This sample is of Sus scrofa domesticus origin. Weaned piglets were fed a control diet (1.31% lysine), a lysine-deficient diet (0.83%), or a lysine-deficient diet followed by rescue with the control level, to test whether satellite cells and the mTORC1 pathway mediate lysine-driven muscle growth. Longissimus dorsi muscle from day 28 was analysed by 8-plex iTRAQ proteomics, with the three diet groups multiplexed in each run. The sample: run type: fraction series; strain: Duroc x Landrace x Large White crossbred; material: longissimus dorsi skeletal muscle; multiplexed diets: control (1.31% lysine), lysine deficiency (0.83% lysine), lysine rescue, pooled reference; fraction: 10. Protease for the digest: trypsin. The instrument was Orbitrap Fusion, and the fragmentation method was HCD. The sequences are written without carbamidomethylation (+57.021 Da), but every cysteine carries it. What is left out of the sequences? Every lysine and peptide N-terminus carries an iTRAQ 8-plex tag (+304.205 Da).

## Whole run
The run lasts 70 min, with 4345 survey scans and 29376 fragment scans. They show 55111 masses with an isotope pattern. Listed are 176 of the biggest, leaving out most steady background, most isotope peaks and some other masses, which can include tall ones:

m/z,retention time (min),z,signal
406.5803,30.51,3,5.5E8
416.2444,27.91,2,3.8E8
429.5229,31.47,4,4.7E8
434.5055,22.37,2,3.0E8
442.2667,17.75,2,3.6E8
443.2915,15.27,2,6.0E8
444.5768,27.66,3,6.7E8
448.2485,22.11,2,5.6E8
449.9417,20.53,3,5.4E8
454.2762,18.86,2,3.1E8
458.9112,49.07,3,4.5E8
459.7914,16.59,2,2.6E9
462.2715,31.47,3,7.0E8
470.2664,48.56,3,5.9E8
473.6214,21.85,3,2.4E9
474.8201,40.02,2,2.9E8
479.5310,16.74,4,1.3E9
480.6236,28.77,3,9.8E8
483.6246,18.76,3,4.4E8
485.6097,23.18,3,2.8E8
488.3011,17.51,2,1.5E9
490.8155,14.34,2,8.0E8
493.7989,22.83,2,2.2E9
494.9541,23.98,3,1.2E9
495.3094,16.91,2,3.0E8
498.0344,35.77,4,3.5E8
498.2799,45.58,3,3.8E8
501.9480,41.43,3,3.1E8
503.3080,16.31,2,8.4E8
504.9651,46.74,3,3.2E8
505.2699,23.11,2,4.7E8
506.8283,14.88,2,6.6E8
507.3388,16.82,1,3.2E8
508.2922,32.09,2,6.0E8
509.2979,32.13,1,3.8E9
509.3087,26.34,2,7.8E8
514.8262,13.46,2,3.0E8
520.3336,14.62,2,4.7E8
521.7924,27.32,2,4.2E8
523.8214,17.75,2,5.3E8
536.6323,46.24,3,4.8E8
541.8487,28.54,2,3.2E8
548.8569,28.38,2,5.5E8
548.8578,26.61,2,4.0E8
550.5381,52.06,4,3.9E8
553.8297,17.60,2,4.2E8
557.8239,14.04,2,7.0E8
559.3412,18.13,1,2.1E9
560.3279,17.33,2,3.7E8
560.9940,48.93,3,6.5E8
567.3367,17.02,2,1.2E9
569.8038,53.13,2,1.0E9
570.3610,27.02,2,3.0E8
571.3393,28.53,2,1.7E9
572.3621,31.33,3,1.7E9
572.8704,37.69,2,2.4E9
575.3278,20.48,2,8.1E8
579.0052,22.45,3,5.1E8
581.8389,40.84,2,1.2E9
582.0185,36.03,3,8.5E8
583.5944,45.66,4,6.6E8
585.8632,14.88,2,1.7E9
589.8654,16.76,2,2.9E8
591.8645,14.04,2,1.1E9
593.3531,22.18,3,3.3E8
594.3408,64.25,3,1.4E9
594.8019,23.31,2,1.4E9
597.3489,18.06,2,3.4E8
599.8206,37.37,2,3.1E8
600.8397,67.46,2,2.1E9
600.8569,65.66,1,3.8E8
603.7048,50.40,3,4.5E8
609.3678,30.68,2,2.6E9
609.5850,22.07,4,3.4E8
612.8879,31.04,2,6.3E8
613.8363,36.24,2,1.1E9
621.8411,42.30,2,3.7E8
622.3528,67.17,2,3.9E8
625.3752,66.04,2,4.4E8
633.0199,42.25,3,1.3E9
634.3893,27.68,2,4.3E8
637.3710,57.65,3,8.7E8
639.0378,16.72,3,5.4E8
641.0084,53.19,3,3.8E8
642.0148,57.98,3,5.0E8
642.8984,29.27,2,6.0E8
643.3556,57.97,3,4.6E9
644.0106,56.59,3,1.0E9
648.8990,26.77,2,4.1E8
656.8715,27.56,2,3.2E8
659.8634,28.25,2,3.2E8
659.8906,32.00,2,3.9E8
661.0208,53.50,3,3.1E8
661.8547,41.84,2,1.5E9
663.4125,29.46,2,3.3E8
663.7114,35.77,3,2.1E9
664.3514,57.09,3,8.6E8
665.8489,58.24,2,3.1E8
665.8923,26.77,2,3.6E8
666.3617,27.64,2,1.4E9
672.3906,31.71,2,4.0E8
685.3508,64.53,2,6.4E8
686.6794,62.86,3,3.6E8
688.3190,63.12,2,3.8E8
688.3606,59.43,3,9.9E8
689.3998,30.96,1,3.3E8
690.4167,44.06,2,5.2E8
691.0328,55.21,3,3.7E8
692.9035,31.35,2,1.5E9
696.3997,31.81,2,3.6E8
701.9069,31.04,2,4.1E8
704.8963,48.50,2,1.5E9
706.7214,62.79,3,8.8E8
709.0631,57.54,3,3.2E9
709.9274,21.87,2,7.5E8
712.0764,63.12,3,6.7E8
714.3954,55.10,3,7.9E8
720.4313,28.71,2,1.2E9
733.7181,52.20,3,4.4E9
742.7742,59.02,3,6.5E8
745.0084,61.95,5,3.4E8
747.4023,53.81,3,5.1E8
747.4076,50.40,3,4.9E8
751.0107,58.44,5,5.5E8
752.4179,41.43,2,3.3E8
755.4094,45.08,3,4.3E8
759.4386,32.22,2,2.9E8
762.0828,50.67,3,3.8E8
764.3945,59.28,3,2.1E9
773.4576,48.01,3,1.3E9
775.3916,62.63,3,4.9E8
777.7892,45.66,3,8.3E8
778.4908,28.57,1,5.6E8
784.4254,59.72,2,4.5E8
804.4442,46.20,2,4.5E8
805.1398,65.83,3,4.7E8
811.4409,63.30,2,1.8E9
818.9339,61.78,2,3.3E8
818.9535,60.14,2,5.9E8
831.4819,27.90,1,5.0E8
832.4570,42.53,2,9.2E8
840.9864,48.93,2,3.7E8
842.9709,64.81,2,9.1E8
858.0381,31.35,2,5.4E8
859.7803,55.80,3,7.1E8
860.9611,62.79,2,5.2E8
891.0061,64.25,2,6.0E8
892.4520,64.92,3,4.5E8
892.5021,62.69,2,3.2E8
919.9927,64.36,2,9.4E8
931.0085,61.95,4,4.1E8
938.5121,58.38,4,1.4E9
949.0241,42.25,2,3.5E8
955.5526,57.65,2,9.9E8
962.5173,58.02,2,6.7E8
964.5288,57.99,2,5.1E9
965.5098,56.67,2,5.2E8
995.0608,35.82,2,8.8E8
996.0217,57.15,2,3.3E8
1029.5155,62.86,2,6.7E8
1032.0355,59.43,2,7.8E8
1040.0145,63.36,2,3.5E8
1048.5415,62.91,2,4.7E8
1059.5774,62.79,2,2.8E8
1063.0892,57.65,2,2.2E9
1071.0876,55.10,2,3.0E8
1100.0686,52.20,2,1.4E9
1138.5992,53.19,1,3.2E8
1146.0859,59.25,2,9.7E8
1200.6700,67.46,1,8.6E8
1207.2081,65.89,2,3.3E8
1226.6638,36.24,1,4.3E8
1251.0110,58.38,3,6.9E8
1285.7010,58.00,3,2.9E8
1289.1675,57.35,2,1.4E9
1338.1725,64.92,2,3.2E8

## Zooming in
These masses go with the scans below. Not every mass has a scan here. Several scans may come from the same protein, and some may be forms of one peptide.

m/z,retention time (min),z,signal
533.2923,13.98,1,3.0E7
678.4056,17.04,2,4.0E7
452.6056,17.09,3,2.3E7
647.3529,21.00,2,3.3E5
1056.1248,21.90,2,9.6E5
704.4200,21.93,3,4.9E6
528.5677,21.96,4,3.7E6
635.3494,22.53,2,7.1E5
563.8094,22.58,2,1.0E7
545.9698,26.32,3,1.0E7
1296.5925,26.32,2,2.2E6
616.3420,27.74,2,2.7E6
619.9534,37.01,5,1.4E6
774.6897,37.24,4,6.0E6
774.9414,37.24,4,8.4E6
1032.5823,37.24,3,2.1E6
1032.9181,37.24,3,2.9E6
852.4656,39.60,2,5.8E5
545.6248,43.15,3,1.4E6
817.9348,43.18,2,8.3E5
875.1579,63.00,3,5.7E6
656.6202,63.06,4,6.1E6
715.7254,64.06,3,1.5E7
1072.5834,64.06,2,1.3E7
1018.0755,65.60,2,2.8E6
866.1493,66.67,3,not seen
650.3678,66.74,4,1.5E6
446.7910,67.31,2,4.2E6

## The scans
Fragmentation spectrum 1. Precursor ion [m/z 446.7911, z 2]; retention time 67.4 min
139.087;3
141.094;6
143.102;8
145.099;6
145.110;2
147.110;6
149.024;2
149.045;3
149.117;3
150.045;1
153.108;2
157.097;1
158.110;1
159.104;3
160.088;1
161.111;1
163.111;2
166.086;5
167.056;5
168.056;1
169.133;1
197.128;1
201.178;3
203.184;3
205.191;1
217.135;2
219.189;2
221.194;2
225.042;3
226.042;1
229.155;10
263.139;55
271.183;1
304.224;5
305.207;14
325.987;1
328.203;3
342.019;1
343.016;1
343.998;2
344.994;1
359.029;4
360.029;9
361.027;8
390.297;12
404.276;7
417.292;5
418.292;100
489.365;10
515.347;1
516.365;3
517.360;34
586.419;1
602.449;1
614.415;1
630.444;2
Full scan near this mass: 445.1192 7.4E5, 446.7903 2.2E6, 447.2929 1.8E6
Fragment matches: none made
ID: no peptide assigned

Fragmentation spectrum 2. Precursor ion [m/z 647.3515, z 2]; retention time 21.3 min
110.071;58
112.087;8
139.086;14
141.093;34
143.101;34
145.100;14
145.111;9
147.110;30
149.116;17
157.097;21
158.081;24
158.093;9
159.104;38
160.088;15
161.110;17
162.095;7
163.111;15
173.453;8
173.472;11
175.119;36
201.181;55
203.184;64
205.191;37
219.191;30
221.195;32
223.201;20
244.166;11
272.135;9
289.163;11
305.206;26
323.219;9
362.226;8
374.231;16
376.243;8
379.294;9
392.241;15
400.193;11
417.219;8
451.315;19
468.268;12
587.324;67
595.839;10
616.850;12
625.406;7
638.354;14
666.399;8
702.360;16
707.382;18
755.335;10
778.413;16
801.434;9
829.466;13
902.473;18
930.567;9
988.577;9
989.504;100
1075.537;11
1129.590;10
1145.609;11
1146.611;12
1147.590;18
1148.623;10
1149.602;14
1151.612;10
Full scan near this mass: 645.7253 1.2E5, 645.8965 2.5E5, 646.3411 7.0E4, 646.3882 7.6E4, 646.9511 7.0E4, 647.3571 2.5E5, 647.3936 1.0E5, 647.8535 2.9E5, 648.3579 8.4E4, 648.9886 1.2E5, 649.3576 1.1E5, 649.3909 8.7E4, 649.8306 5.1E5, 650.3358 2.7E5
Fragment matches:
- y1, 175.119
- y3, 289.163
- y4, 417.219
- y6, 587.324
- y7, 702.360
- y8, 801.434
- y9, 902.473
- b1, 392.241
- b4, 707.382
- b5, 778.413
- y1-NH3, 158.093
- y3-NH3, 272.135
- y4-NH3, 400.193
- precursor-H2O(2+), 638.354
- imm R-NH3, 112.087
ID: STVDAVQGGR
Probability: 0.99
Source protein: E3 ubiquitin-protein ligase RNF31 (A0A8D2CCT5)

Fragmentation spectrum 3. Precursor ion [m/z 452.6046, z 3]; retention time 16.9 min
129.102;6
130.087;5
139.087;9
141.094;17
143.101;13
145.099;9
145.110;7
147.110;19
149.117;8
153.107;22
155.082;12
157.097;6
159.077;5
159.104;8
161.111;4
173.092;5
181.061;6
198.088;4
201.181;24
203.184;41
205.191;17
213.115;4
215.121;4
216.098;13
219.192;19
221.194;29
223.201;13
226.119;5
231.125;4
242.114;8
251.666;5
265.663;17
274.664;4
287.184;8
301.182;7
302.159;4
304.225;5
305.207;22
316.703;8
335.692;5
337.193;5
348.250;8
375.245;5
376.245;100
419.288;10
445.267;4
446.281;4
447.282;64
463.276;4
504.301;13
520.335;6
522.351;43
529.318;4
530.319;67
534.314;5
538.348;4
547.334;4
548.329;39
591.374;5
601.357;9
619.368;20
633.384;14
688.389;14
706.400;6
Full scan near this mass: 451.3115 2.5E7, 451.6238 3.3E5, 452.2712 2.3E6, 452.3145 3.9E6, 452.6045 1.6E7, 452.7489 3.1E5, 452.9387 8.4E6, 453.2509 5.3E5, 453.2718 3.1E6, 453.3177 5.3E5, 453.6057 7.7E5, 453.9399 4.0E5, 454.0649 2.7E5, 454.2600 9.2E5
Fragment matches:
- y2, 522.351
- b1, 376.245
- b2, 447.282
- b3, 548.329
- b4, 619.368
- b5, 706.400
- y3-NH3, 633.384
- b3-H2O, 530.319
- b4-H2O, 601.357
- b5-H2O, 688.389
- a1, 348.250
- a2, 419.288
- a3, 520.335
- a4, 591.374
- internal-AT-H2O, 155.082
- internal-AS, 159.077
- internal-AT, 173.092
- cleaved tag, 305.207
ID: AATASQAK
Probability: 0.99
Source protein: Serpin H1 (A0A480U2E1)

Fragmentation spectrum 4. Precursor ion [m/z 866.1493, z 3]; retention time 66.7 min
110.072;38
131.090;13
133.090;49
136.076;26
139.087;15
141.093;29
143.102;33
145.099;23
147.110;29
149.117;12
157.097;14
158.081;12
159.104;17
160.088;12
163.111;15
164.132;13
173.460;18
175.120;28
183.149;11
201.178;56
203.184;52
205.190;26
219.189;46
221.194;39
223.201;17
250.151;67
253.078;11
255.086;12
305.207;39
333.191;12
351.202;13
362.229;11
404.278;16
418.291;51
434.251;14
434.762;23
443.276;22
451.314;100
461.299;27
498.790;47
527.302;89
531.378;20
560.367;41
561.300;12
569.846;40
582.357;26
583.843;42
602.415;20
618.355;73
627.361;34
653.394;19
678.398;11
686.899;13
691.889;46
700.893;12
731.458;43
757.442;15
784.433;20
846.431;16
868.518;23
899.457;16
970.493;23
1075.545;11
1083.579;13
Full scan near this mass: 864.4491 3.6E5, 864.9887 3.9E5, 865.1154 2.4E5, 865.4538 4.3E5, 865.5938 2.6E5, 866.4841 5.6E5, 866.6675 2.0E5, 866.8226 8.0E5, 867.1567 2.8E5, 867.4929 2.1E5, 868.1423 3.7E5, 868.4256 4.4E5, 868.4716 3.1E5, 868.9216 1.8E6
Fragment matches:
- y1, 451.314
- y2, 582.357
- y3, 653.394
- y4, 784.433
- y5, 899.457
- y6, 970.493
- y7, 1083.579
- b1, 418.291
- b2, 531.378
- b3, 602.415
- b4, 731.458
- b5, 868.518
- b5(2+), 434.762
- b6(2+), 498.790
- b7(2+), 527.302
- b8(2+), 583.843
- b9(2+), 627.361
- b10(2+), 700.893
- b11(2+), 757.442
- b9-H2O(2+), 618.355
- b10-H2O(2+), 691.889
- imm H, 110.072
ID: LLAEHQGISFLLADMAMK
Probability: 0.99
Source protein: Medium-chain specific acyl-CoA dehydrogenase, mitochondrial (ACADM, P41367)

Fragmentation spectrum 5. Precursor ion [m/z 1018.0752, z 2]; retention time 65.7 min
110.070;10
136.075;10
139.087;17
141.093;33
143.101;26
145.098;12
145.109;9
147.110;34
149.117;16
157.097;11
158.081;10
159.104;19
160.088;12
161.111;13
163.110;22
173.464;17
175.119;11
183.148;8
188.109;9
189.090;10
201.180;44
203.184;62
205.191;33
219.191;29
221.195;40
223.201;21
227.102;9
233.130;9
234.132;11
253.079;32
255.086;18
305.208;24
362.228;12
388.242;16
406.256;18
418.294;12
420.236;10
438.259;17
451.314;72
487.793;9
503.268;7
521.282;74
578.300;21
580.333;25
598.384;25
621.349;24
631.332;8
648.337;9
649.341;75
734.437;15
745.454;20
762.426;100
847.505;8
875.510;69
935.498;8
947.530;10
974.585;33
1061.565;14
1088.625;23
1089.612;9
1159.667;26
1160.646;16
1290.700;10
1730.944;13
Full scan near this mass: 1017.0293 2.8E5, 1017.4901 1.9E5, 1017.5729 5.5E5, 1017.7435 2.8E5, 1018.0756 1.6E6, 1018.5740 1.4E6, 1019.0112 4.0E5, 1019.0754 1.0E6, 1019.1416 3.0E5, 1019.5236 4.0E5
Fragment matches:
- y1, 451.314
- y2, 598.384
- y3, 745.454
- y5, 947.530
- y6, 1061.565
- y7, 1160.646
- b1, 406.256
- b2, 521.282
- b3, 578.300
- b4, 649.341
- b5, 762.426
- b6, 875.510
- b7, 974.585
- b8, 1088.625
- b9, 1159.667
- b10, 1290.700
- b2-H2O, 503.268
- b4-H2O, 631.332
- a4, 621.349
ID: TDGALLVNAMFFK
Probability: 0.99
Source protein: Serpin H1 (A0A480U2E1)

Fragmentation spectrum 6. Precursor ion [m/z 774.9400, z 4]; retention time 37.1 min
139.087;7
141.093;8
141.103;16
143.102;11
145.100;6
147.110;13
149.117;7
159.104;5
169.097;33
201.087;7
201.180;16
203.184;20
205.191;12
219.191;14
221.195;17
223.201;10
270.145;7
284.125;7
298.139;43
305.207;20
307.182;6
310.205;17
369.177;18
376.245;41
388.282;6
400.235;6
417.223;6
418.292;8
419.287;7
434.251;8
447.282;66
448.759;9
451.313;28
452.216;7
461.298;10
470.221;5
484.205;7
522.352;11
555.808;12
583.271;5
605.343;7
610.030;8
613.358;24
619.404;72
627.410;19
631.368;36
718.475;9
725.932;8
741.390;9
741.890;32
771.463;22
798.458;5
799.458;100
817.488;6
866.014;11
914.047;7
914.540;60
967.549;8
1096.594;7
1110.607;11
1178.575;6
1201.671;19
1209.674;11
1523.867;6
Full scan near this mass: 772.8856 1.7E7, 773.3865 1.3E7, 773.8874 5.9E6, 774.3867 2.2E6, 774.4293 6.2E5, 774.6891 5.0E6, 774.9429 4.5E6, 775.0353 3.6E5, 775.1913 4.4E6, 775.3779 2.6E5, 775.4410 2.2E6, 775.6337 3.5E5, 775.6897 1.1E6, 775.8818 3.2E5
Fragment matches:
- y1, 451.313
- y2, 522.352
- y3, 619.404
- y3(2+), 310.205
- y4, 718.475
- y9, 1201.671
- y10(2+), 817.488
- y11(2+), 866.014
- y12(2+), 914.540
- y12(3+), 610.030
- b1, 376.245
- b2, 447.282
- b4, 631.368
- b6, 799.458
- b8, 967.549
- b9, 1096.594
- b4-H2O, 613.358
- a2, 419.287
- a6, 771.463
- internal-AP-CO, 141.103
- internal-AP, 169.097
- internal-AE, 201.087
- internal-ATP, 270.145
- internal-PGE, 284.125
- internal-PAE, 298.139
- internal-APAE, 369.177
- internal-PAEAT, 470.221
- internal-PGEAE, 484.205
- internal-PGEAEV, 583.271
- internal-PPK, 627.410
ID: AAPSPAPAEATPPKPGEAEVPAK with an M+1 precursor
Probability: 0.99
Source protein: BAG family molecular chaperone regulator 3 (BAG3, A0A0B8RTW8)

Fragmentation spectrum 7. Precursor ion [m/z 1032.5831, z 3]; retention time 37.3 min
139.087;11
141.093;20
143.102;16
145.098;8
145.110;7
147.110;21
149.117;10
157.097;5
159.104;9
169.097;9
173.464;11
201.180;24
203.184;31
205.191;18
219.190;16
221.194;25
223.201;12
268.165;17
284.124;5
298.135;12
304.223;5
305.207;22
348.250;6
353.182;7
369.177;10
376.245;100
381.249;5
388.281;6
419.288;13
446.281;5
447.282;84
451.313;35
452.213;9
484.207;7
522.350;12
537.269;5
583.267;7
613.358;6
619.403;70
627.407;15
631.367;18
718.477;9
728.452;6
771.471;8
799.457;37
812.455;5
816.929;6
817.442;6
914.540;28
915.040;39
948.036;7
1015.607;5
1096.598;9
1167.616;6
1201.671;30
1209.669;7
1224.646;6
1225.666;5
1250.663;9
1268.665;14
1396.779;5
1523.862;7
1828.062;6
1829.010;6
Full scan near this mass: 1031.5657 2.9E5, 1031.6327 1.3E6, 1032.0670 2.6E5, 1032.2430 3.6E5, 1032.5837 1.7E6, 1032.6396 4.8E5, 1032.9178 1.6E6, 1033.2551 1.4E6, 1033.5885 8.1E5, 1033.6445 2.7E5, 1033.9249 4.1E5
Fragment matches:
- y1, 451.313
- y2, 522.350
- y3, 619.403
- y4, 718.477
- y9, 1201.671
- y12, 1828.062
- y12(2+), 914.540
- b1, 376.245
- b2, 447.282
- b4, 631.367
- b6, 799.457
- b10, 1167.616
- b11, 1268.665
- b14(2+), 948.036
- b4-H2O, 613.358
- b11-H2O, 1250.663
- a1, 348.250
- a2, 419.288
- internal-AP, 169.097
- internal-VPA, 268.165
- internal-PGE, 284.124
- internal-PAE, 298.135
- internal-APSP, 353.182
- internal-PGEAEV, 583.267
- internal-PPK, 627.407
- internal-TPPK, 728.452
- cleaved tag, 305.207
- y12(2+) M+1, 915.040
ID: AAPSPAPAEATPPKPGEAEVPAK
Probability: 0.99
Source protein: BAG family molecular chaperone regulator 3 (BAG3, A0A0B8RTW8)

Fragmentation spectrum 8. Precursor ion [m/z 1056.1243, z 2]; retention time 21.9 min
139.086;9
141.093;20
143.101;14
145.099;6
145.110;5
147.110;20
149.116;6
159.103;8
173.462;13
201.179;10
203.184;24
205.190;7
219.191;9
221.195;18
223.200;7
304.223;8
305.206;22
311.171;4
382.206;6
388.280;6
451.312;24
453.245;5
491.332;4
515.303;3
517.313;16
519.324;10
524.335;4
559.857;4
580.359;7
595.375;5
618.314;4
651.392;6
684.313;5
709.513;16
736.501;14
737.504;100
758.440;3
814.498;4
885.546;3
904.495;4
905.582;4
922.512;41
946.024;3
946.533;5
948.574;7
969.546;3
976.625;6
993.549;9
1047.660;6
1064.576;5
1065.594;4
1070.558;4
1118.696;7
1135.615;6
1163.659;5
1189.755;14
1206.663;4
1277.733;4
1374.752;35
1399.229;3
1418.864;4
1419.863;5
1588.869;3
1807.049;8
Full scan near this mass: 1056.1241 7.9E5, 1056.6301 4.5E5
Fragment matches:
- y1, 451.312
- y2, 580.359
- y3, 651.392
- y6, 922.512
- y7, 993.549
- y8, 1064.576
- y9, 1135.615
- y10, 1206.663
- y12, 1374.752
- b1, 737.504
- b3, 905.582
- b4, 976.625
- b5, 1047.660
- b6, 1118.696
- b6(2+), 559.857
- b7, 1189.755
- b7(2+), 595.375
- y6-H2O, 904.495
- y6-NH3(2+), 453.245
- a1, 709.513
- internal-PAAA, 311.171
- internal-PAAAA, 382.206
ID: KPAAAAAP[Oxidation]GTAEK
Probability: 0.70
Source protein: Serpin H1 (A0A480U2E1), if the peptide is right

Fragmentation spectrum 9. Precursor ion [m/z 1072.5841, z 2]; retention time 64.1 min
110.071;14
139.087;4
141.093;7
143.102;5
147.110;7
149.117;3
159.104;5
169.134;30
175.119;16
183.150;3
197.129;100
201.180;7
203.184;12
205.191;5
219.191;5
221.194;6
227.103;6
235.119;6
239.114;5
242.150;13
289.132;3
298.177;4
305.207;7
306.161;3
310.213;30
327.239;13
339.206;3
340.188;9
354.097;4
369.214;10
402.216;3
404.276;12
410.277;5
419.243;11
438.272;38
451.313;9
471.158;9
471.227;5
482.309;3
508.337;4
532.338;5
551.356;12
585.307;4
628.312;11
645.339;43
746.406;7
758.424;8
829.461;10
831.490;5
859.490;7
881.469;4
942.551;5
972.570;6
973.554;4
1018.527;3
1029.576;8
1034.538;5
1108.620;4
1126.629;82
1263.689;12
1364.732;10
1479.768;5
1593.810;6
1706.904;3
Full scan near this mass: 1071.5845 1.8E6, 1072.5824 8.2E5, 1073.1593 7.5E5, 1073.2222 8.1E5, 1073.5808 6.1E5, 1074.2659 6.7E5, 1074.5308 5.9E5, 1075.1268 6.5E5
Fragment matches:
- y1, 451.313
- y2, 508.337
- b1, 404.276
- b2, 532.338
- b5, 831.490
- y5-NH3, 881.469
- y12-NH3, 1593.810
ID: VQGLEQAVDNFEGK with an M+2 precursor
Probability: 0.45
Source protein: BAG family molecular chaperone regulator 3 (BAG3, A0A0B8RTW8), if the peptide is right

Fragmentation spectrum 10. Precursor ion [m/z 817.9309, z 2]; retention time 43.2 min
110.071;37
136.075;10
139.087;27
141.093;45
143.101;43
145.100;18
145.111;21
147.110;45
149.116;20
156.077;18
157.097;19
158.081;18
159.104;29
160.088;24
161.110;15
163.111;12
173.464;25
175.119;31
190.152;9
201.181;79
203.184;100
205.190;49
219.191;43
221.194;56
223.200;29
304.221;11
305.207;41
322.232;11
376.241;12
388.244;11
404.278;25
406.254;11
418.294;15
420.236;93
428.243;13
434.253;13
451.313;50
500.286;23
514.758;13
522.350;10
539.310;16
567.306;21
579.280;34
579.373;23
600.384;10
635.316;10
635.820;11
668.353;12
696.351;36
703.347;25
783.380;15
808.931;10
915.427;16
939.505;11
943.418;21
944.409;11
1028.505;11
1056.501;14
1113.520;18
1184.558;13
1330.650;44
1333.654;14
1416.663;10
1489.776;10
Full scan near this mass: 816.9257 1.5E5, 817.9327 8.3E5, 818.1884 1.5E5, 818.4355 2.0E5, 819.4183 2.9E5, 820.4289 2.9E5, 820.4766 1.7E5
Fragment matches:
- y1, 451.313
- y2, 522.350
- y3, 579.373
- y6, 939.505
- b1, 420.236
- b2, 567.306
- b3, 696.351
- b4, 783.380
- b5, 943.418
- b6, 1056.501
- b7, 1113.520
- b8, 1184.558
- a2, 539.310
- a3, 668.353
- a6, 1028.505
- precursor-H2O(2+), 808.931
ID: DFESCLGAK
Probability: 0.99
Source protein: Cytoplasmic aconitate hydratase (ACO1, A0A0B8RTY4)

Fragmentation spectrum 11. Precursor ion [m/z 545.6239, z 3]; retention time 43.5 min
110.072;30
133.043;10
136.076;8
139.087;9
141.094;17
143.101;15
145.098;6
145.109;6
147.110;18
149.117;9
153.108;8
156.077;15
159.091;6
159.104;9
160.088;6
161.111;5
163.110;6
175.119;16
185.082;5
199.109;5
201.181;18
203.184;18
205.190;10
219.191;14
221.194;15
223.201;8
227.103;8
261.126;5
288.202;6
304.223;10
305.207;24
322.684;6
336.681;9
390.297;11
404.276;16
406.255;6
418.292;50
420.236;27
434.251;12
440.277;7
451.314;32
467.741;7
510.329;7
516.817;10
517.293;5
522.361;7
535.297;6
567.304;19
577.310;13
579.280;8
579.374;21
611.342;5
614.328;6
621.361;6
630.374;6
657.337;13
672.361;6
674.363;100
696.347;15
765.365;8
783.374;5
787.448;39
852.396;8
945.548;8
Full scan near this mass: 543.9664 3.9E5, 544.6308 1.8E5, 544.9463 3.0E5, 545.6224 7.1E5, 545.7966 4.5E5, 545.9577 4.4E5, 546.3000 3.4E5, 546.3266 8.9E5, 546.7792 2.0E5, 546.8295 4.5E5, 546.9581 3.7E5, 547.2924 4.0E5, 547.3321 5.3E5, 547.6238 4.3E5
Same neutral mass as scan 10, at another charge and at about the same time. Recurring here: that scan's b1, b2, b3, b4, y1 and y3.
Fragment matches:
- y1, 451.314
- y3, 579.374
- b1, 420.236
- b2, 567.304
- b3, 696.347
- b4, 783.374
- b4-H2O, 765.365
- imm C(cam), 133.043
ID: DFESCLGAK
Probability: 0.99
Source protein: Cytoplasmic aconitate hydratase (ACO1, A0A0B8RTY4)

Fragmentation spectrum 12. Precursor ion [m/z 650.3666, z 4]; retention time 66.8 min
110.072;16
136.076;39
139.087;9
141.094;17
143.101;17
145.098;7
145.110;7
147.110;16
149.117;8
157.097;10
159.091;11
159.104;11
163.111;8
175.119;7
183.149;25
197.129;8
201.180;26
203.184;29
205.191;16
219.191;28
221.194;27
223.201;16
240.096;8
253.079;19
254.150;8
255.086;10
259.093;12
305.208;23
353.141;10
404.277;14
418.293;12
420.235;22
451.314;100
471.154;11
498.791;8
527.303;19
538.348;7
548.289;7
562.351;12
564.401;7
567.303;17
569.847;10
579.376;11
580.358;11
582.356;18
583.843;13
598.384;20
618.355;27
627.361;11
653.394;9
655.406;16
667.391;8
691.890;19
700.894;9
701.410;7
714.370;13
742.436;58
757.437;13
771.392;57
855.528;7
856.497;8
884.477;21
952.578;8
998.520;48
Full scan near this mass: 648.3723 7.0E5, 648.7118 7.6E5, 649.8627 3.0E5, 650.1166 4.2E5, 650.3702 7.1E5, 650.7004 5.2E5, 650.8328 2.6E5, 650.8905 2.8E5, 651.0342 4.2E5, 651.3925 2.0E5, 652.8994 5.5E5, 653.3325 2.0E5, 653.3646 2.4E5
Fragment matches:
- y1, 451.314
- y2, 582.356
- y3, 653.394
- b1, 418.293
- b6(2+), 498.791
- b7(2+), 527.303
- b8(2+), 583.843
- b9(2+), 627.361
- b10(2+), 700.894
- b11(2+), 757.437
- b9-H2O(2+), 618.355
- b10-H2O(2+), 691.890
- imm H, 110.072
ID: LLAEHQGISFLLADMAMK with an M+2 precursor
Probability: 0.99
Source protein: Medium-chain specific acyl-CoA dehydrogenase, mitochondrial (ACADM, P41367)

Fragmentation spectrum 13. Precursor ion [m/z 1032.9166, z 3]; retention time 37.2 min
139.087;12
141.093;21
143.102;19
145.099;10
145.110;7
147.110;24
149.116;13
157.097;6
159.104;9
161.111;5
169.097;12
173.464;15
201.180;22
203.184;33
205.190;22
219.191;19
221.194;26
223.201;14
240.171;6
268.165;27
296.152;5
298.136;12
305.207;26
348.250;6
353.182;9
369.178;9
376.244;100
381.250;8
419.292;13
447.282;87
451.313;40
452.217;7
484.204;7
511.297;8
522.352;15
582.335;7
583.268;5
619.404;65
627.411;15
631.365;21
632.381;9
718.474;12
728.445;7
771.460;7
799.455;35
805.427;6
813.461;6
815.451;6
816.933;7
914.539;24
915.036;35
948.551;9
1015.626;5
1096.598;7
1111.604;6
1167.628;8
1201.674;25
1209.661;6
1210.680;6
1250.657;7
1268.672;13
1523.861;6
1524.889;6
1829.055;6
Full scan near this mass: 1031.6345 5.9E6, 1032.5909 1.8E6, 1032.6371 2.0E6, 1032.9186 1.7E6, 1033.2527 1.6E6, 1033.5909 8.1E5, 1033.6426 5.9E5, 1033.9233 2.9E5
Fragment matches:
- y1, 451.313
- y2, 522.352
- y3, 619.404
- y4, 718.474
- y9, 1201.674
- y12(2+), 914.539
- b1, 376.244
- b2, 447.282
- b4, 631.365
- b6, 799.455
- b9, 1096.598
- b10, 1167.628
- b11, 1268.672
- b11-H2O, 1250.657
- a1, 348.250
- a2, 419.292
- a6, 771.460
- internal-AP, 169.097
- internal-VPA, 268.165
- internal-PAE, 298.136
- internal-APSP, 353.182
- internal-APAE, 369.178
- internal-PGEAE, 484.204
- internal-PGEAEV, 583.268
- internal-PPK, 627.411
- y12(2+) M+1, 915.036
ID: AAPSPAPAEATPPKPGEAEVPAK with an M+1 precursor
Probability: 0.99
Source protein: BAG family molecular chaperone regulator 3 (BAG3, A0A0B8RTW8)

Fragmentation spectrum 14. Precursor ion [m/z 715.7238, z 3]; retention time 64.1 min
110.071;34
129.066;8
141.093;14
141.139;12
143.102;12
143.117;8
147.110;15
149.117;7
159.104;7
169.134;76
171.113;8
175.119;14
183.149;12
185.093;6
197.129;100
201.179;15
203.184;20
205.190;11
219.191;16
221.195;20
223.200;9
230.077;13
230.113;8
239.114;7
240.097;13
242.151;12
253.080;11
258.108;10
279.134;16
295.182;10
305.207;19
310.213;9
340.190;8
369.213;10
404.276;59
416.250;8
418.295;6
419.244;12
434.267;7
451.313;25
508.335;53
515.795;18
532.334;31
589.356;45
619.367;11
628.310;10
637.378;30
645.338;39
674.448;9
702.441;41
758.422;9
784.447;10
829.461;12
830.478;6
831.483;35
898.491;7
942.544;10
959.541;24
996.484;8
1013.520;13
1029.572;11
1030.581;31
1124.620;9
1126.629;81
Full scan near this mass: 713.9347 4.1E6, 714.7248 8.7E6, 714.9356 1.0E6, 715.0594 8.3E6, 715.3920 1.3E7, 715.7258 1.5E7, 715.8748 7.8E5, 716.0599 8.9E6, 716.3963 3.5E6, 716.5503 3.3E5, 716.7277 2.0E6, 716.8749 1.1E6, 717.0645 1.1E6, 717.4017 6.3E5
Fragment matches:
- y1, 451.313
- y2, 508.335
- y3, 637.378
- y4, 784.447
- y5, 898.491
- y6, 1013.520
- b1, 404.276
- b2, 532.334
- b3, 589.356
- b4, 702.441
- b5, 831.483
- b6, 959.541
- b7, 1030.581
- y3-H2O, 619.367
- y6-NH3, 996.484
- a4, 674.448
ID: VQGLEQAVDNFEGK with an M+3 precursor
Probability: 0.99
Source protein: BAG family molecular chaperone regulator 3 (BAG3, A0A0B8RTW8)

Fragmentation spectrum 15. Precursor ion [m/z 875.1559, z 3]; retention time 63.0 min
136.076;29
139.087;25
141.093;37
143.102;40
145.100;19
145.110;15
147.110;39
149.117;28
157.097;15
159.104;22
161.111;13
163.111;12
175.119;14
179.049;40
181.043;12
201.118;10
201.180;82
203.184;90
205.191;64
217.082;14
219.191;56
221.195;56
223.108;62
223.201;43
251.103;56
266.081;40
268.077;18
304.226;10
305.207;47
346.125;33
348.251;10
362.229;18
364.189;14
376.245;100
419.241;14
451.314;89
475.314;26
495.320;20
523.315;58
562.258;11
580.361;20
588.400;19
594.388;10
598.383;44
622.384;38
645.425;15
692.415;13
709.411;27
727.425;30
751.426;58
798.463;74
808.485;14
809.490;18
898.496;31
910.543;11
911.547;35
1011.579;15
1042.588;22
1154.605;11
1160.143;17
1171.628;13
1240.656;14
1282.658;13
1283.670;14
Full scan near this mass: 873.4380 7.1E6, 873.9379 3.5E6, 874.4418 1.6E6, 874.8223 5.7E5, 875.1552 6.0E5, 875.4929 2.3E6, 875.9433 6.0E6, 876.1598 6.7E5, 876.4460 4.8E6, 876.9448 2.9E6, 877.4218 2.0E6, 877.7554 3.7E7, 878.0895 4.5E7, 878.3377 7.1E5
Fragment matches:
- y1, 451.314
- y2, 580.361
- y6(2+), 692.415
- b1, 376.245
- b2, 523.315
- b3, 622.384
- b4, 751.426
- b5, 898.496
- b6, 1011.579
- b8, 1240.656
- a1, 348.251
- a2, 495.320
- a3, 594.388
ID: AFVEFLNDEIKEEK
Probability: 0.99
Source protein: Complement component 1 Q subcomponent-binding protein, mitochondrial (C1QBP, A0A0D5BWD2)

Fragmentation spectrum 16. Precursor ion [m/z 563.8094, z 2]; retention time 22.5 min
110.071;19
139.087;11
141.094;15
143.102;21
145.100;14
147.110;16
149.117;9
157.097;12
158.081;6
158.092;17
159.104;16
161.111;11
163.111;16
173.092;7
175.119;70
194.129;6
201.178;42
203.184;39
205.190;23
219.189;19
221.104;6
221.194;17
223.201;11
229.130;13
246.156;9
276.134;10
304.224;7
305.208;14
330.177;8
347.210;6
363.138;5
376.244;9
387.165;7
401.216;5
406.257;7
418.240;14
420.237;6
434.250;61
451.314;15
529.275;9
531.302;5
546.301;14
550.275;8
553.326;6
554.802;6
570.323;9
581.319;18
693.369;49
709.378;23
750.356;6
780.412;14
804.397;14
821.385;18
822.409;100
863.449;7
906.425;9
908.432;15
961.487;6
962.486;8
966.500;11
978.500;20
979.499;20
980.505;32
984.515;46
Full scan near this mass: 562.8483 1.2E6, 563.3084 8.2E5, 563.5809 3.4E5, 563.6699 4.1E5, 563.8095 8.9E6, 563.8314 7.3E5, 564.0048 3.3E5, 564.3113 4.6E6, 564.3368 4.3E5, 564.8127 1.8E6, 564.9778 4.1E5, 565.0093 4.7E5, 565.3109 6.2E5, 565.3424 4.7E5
Fragment matches:
- y1, 175.119
- y2, 246.156
- y3, 347.210
- y4, 418.240
- y5, 546.301
- y6, 693.369
- b1, 434.250
- b2, 581.319
- b3, 709.378
- b4, 780.412
- y1-NH3, 158.092
- y2-NH3, 229.130
- y3-NH3, 330.177
- y4-NH3, 401.216
- y5-NH3, 529.275
- b5-H2O, 863.449
- a1, 406.257
- a2, 553.326
- precursor-H2O(2+), 554.802
ID: EFQATAR
Probability: 0.99
Source protein: Medium-chain specific acyl-CoA dehydrogenase, mitochondrial (ACADM, P41367)

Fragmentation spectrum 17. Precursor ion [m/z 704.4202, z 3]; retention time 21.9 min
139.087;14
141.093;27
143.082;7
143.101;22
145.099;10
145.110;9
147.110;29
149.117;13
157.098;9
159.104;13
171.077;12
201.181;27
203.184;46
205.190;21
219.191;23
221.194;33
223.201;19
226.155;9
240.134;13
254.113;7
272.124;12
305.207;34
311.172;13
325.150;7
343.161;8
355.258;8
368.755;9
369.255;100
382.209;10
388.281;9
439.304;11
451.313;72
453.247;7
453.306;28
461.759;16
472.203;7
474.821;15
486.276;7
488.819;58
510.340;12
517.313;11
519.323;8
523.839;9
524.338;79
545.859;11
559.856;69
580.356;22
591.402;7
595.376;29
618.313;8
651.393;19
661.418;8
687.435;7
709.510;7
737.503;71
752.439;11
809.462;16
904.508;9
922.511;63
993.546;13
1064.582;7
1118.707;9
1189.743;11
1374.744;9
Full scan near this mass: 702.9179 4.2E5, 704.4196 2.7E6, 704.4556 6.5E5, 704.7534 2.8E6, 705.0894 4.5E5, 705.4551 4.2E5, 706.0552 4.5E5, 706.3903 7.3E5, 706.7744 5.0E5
Fragment matches:
- y1, 451.313
- y2, 580.356
- y3, 651.393
- y4, 752.439
- y5, 809.462
- y6, 922.511
- y6(2+), 461.759
- y7, 993.546
- y8, 1064.582
- y12, 1374.744
- b1, 737.503
- b1(2+), 369.255
- b3(2+), 453.306
- b4(2+), 488.819
- b5(2+), 524.338
- b6, 1118.707
- b6(2+), 559.856
- b7, 1189.743
- b7(2+), 595.376
- y6-NH3(2+), 453.247
- a1, 709.510
- internal-AA, 143.082
- internal-P[Oxidation]G, 171.077
- internal-PAA, 240.134
- internal-P[Oxidation]GT-H2O, 254.113
- internal-P[Oxidation]GT, 272.124
- internal-PAAA, 311.172
- internal-AP[Oxidation]GT, 343.161
- internal-P[Oxidation]GTAE, 472.203
ID: KPAAAAAP[Oxidation]GTAEK
Probability: 0.90
Source protein: Serpin H1 (A0A480U2E1)

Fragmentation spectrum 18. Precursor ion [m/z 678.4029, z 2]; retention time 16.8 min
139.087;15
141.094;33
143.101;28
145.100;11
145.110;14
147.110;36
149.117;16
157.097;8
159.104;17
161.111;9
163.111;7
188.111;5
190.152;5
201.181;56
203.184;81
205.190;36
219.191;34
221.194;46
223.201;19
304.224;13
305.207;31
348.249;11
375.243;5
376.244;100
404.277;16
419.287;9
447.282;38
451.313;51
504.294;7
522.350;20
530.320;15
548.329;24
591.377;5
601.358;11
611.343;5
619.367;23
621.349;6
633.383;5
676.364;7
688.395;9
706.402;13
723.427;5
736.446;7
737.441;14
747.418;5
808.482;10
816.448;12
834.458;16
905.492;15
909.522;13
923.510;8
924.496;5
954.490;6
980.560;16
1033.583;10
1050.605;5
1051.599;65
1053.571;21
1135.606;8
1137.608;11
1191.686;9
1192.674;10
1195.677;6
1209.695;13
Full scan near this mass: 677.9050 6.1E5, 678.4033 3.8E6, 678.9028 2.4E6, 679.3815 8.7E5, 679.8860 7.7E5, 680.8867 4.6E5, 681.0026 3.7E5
The same neutral mass as scan 3, at another charge and at about the same time. Recurring here: that scan's b1, b2, b3, b4, b5 and y2.
Fragment matches:
- y1, 451.313
- y2, 522.350
- y4, 737.441
- y5, 808.482
- y6, 909.522
- y7, 980.560
- b1, 376.244
- b2, 447.282
- b3, 548.329
- b4, 619.367
- b5, 706.402
- b6, 834.458
- b7, 905.492
- y3-NH3, 633.383
- b3-H2O, 530.320
- b4-H2O, 601.358
- b5-H2O, 688.395
- b6-H2O, 816.448
- a1, 348.249
- a2, 419.287
- cleaved tag, 305.207
ID: AATASQAK
Probability: 0.99
Source protein: Serpin H1 (A0A480U2E1)

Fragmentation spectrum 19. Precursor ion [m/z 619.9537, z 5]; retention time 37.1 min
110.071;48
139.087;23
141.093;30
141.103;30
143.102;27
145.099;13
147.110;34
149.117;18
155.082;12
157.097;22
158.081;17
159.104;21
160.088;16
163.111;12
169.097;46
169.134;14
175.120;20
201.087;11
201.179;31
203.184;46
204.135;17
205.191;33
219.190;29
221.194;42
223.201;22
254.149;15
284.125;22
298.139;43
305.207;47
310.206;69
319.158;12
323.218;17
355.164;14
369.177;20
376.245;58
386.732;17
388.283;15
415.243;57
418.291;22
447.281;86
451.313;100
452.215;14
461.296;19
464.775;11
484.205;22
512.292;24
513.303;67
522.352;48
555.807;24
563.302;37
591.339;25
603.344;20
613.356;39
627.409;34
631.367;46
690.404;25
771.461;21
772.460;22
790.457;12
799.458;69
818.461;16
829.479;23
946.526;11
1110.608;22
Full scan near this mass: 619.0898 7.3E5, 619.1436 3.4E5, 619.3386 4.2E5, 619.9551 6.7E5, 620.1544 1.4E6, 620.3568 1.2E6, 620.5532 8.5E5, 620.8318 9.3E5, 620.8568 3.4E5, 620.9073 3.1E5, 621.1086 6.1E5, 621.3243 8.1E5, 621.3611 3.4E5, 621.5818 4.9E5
The same neutral mass as scan 7, at another charge and at about the same time. The peaks in common include scan 7's b1, b2, b4, b6, y1 and y2.
Fragment matches:
- y1, 451.313
- y2, 522.352
- y3(2+), 310.206
- b1, 376.245
- b2, 447.281
- b4, 631.367
- b6, 799.458
- b4-H2O, 613.356
- a6, 771.461
- internal-PGE, 284.125
- internal-PAE, 298.139
- internal-APAE, 369.177
- internal-PPK, 627.409
ID: AAPSPAPAEATPPKPGEAEVPAK
Probability: 0.90
Source protein: BAG family molecular chaperone regulator 3 (BAG3, A0A0B8RTW8)

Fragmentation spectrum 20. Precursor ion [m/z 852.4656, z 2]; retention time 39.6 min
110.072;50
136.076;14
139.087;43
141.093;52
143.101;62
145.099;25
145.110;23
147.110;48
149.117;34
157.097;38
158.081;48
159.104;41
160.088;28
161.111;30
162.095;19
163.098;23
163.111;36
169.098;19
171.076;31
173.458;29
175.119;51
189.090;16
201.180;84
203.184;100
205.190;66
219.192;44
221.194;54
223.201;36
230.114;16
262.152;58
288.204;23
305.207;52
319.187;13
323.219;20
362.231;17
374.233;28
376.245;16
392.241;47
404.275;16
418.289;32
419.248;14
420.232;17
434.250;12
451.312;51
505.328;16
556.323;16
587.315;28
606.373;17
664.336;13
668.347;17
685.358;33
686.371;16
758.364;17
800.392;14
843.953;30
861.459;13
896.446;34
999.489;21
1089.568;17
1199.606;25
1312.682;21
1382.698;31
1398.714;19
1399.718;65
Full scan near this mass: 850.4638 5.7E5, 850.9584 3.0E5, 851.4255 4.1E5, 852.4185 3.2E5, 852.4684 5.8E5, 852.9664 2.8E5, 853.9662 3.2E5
Fragment matches:
- y2, 230.114
- y5, 556.323
- y6, 685.358
- y7, 800.392
- y9, 999.489
- y11, 1199.606
- y12, 1312.682
- b1, 392.241
- b2, 505.328
- b3, 606.373
- y6-NH3, 668.347
- precursor-NH3(2+), 843.953
ID: SITVAQDEGIRPN
Probability: 0.85
Source protein: Acetyl-CoA acyltransferase 1 (ACAA1, A0A8D1Y621)

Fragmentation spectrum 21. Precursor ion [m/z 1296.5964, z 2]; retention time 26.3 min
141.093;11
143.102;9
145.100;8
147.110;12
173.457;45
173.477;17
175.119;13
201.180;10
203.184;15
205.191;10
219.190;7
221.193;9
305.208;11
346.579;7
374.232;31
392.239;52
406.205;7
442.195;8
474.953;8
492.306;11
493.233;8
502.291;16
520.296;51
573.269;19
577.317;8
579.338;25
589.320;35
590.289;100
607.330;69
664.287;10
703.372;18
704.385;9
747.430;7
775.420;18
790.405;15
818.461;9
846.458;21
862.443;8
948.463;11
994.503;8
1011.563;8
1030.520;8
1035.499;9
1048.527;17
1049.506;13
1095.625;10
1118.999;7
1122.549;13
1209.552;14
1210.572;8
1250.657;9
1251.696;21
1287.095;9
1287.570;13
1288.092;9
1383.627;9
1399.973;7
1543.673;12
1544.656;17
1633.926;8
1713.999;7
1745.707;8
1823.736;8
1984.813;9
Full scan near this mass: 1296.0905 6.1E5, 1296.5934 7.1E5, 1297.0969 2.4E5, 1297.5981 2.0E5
Fragment matches:
- y1, 175.119
- y4, 406.205
- y5, 493.233
- y6, 590.289
- y7, 703.372
- y8, 790.405
- y10, 948.463
- y11, 1035.499
- y12, 1122.549
- y13, 1209.552
- y15, 1383.627
- y16, 1543.673
- y18, 1745.707
- y21, 1984.813
- b1, 392.239
- b2, 520.296
- b3, 607.330
- b4, 704.385
- b5, 775.420
- b6, 846.458
- b8, 1048.527
- y6-NH3, 573.269
- b2-H2O, 502.291
- b3-H2O, 589.320
- b8-H2O, 1030.520
- a2, 492.306
- a3, 579.338
- a5, 747.430
- a6, 818.461
- precursor-H2O(2+), 1287.095
- precursor-NH3(2+), 1287.570
ID: SQSPAASDCSSSSSSASLPSSSGR with an M+1 precursor
Probability: 0.99
Source protein: BAG family molecular chaperone regulator 3 (BAG3, A0A0B8RTW8)

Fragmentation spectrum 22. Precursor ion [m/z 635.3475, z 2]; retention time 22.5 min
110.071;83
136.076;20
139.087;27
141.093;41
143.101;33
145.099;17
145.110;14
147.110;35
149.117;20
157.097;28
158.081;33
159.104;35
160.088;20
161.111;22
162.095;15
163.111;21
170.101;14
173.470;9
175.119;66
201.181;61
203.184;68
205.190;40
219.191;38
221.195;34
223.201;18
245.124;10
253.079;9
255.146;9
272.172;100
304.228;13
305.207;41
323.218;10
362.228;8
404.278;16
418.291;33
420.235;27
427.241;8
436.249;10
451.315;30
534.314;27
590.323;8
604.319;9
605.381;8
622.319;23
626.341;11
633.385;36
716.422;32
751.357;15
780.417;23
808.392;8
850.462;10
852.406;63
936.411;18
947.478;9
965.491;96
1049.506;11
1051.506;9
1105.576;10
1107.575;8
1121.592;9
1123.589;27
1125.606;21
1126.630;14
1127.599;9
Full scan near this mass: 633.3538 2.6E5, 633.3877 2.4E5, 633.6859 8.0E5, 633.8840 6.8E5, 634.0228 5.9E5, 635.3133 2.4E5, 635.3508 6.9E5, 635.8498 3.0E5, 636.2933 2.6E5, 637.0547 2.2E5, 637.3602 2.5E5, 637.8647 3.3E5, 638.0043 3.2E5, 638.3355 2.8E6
Fragment matches:
- y1, 175.119
- y6, 622.319
- y7, 751.357
- y8, 852.406
- b1, 418.291
- y2-NH3, 245.124
- precursor-H2O(2+), 626.341
ID: ITESSSVSR
Probability: 0.90
Source protein: Ankyrin-1 (A0A8D0SYI6)

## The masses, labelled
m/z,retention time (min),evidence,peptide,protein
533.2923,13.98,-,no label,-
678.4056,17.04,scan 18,AATASQAK,Serpin H1 (A0A480U2E1)
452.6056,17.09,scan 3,AATASQAK,Serpin H1 (A0A480U2E1)
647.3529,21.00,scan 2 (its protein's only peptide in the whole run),STVDAVQGGR,E3 ubiquitin-protein ligase RNF31 (A0A8D2CCT5) (rests on one peptide)
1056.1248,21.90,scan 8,KPAAAAAP[Oxidation]GTAEK (uncertain),"Serpin H1 (A0A480U2E1), if the peptide is right"
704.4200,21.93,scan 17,KPAAAAAP[Oxidation]GTAEK,Serpin H1 (A0A480U2E1)
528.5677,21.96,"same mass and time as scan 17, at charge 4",KPAAAAAP[Oxidation]GTAEK,Serpin H1 (A0A480U2E1)
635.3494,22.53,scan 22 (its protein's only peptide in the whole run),ITESSSVSR,Ankyrin-1 (A0A8D0SYI6) (rests on one peptide)
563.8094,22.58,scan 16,EFQATAR,ACADM
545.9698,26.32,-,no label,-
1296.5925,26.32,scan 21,SQSPAASDCSSSSSSASLPSSSGR with an M+1 precursor,BAG3
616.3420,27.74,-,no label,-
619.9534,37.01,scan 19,AAPSPAPAEATPPKPGEAEVPAK,BAG3
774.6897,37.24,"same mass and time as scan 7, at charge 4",AAPSPAPAEATPPKPGEAEVPAK,BAG3
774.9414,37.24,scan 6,AAPSPAPAEATPPKPGEAEVPAK with an M+1 precursor,BAG3
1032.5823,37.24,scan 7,AAPSPAPAEATPPKPGEAEVPAK,BAG3
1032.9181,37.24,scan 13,AAPSPAPAEATPPKPGEAEVPAK with an M+1 precursor,BAG3
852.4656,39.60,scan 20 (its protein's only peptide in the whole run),SITVAQDEGIRPN,ACAA1 (rests on one peptide)
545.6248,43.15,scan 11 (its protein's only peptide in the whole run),DFESCLGAK,ACO1 (rests on one peptide)
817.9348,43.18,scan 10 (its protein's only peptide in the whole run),DFESCLGAK,ACO1 (rests on one peptide)
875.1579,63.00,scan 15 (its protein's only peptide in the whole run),AFVEFLNDEIKEEK,C1QBP (rests on one peptide)
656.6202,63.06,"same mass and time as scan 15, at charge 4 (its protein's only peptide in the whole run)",AFVEFLNDEIKEEK,C1QBP (rests on one peptide)
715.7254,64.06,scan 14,VQGLEQAVDNFEGK with an M+3 precursor,BAG3
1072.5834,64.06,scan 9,VQGLEQAVDNFEGK with an M+2 precursor (only a guess),"BAG3, if the peptide is right"
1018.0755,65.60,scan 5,TDGALLVNAMFFK,Serpin H1 (A0A480U2E1)
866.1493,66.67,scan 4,LLAEHQGISFLLADMAMK,ACADM
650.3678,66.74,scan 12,LLAEHQGISFLLADMAMK with an M+2 precursor,ACADM
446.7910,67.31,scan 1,no label,-

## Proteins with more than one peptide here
- Scans 3, 5, 17 and 18: 3 peptides of Serpin H1 (A0A480U2E1). These scans cover residues 103-115, 167-174 and 275-287 of its 498 residues. Scan 8 may belong here too.
- Scans 4, 12 and 16: 2 peptides of Medium-chain specific acyl-CoA dehydrogenase, mitochondrial (ACADM, P41367). These scans cover residues 47-53 and 312-329 of its 421 residues.
- Scans 6, 7, 13, 14, 19 and 21: 3 peptides of BAG family molecular chaperone regulator 3 (BAG3, A0A0B8RTW8). These scans cover residues 173-196, 398-420 and 434-447 of its 574 residues. Scan 9 may belong here too.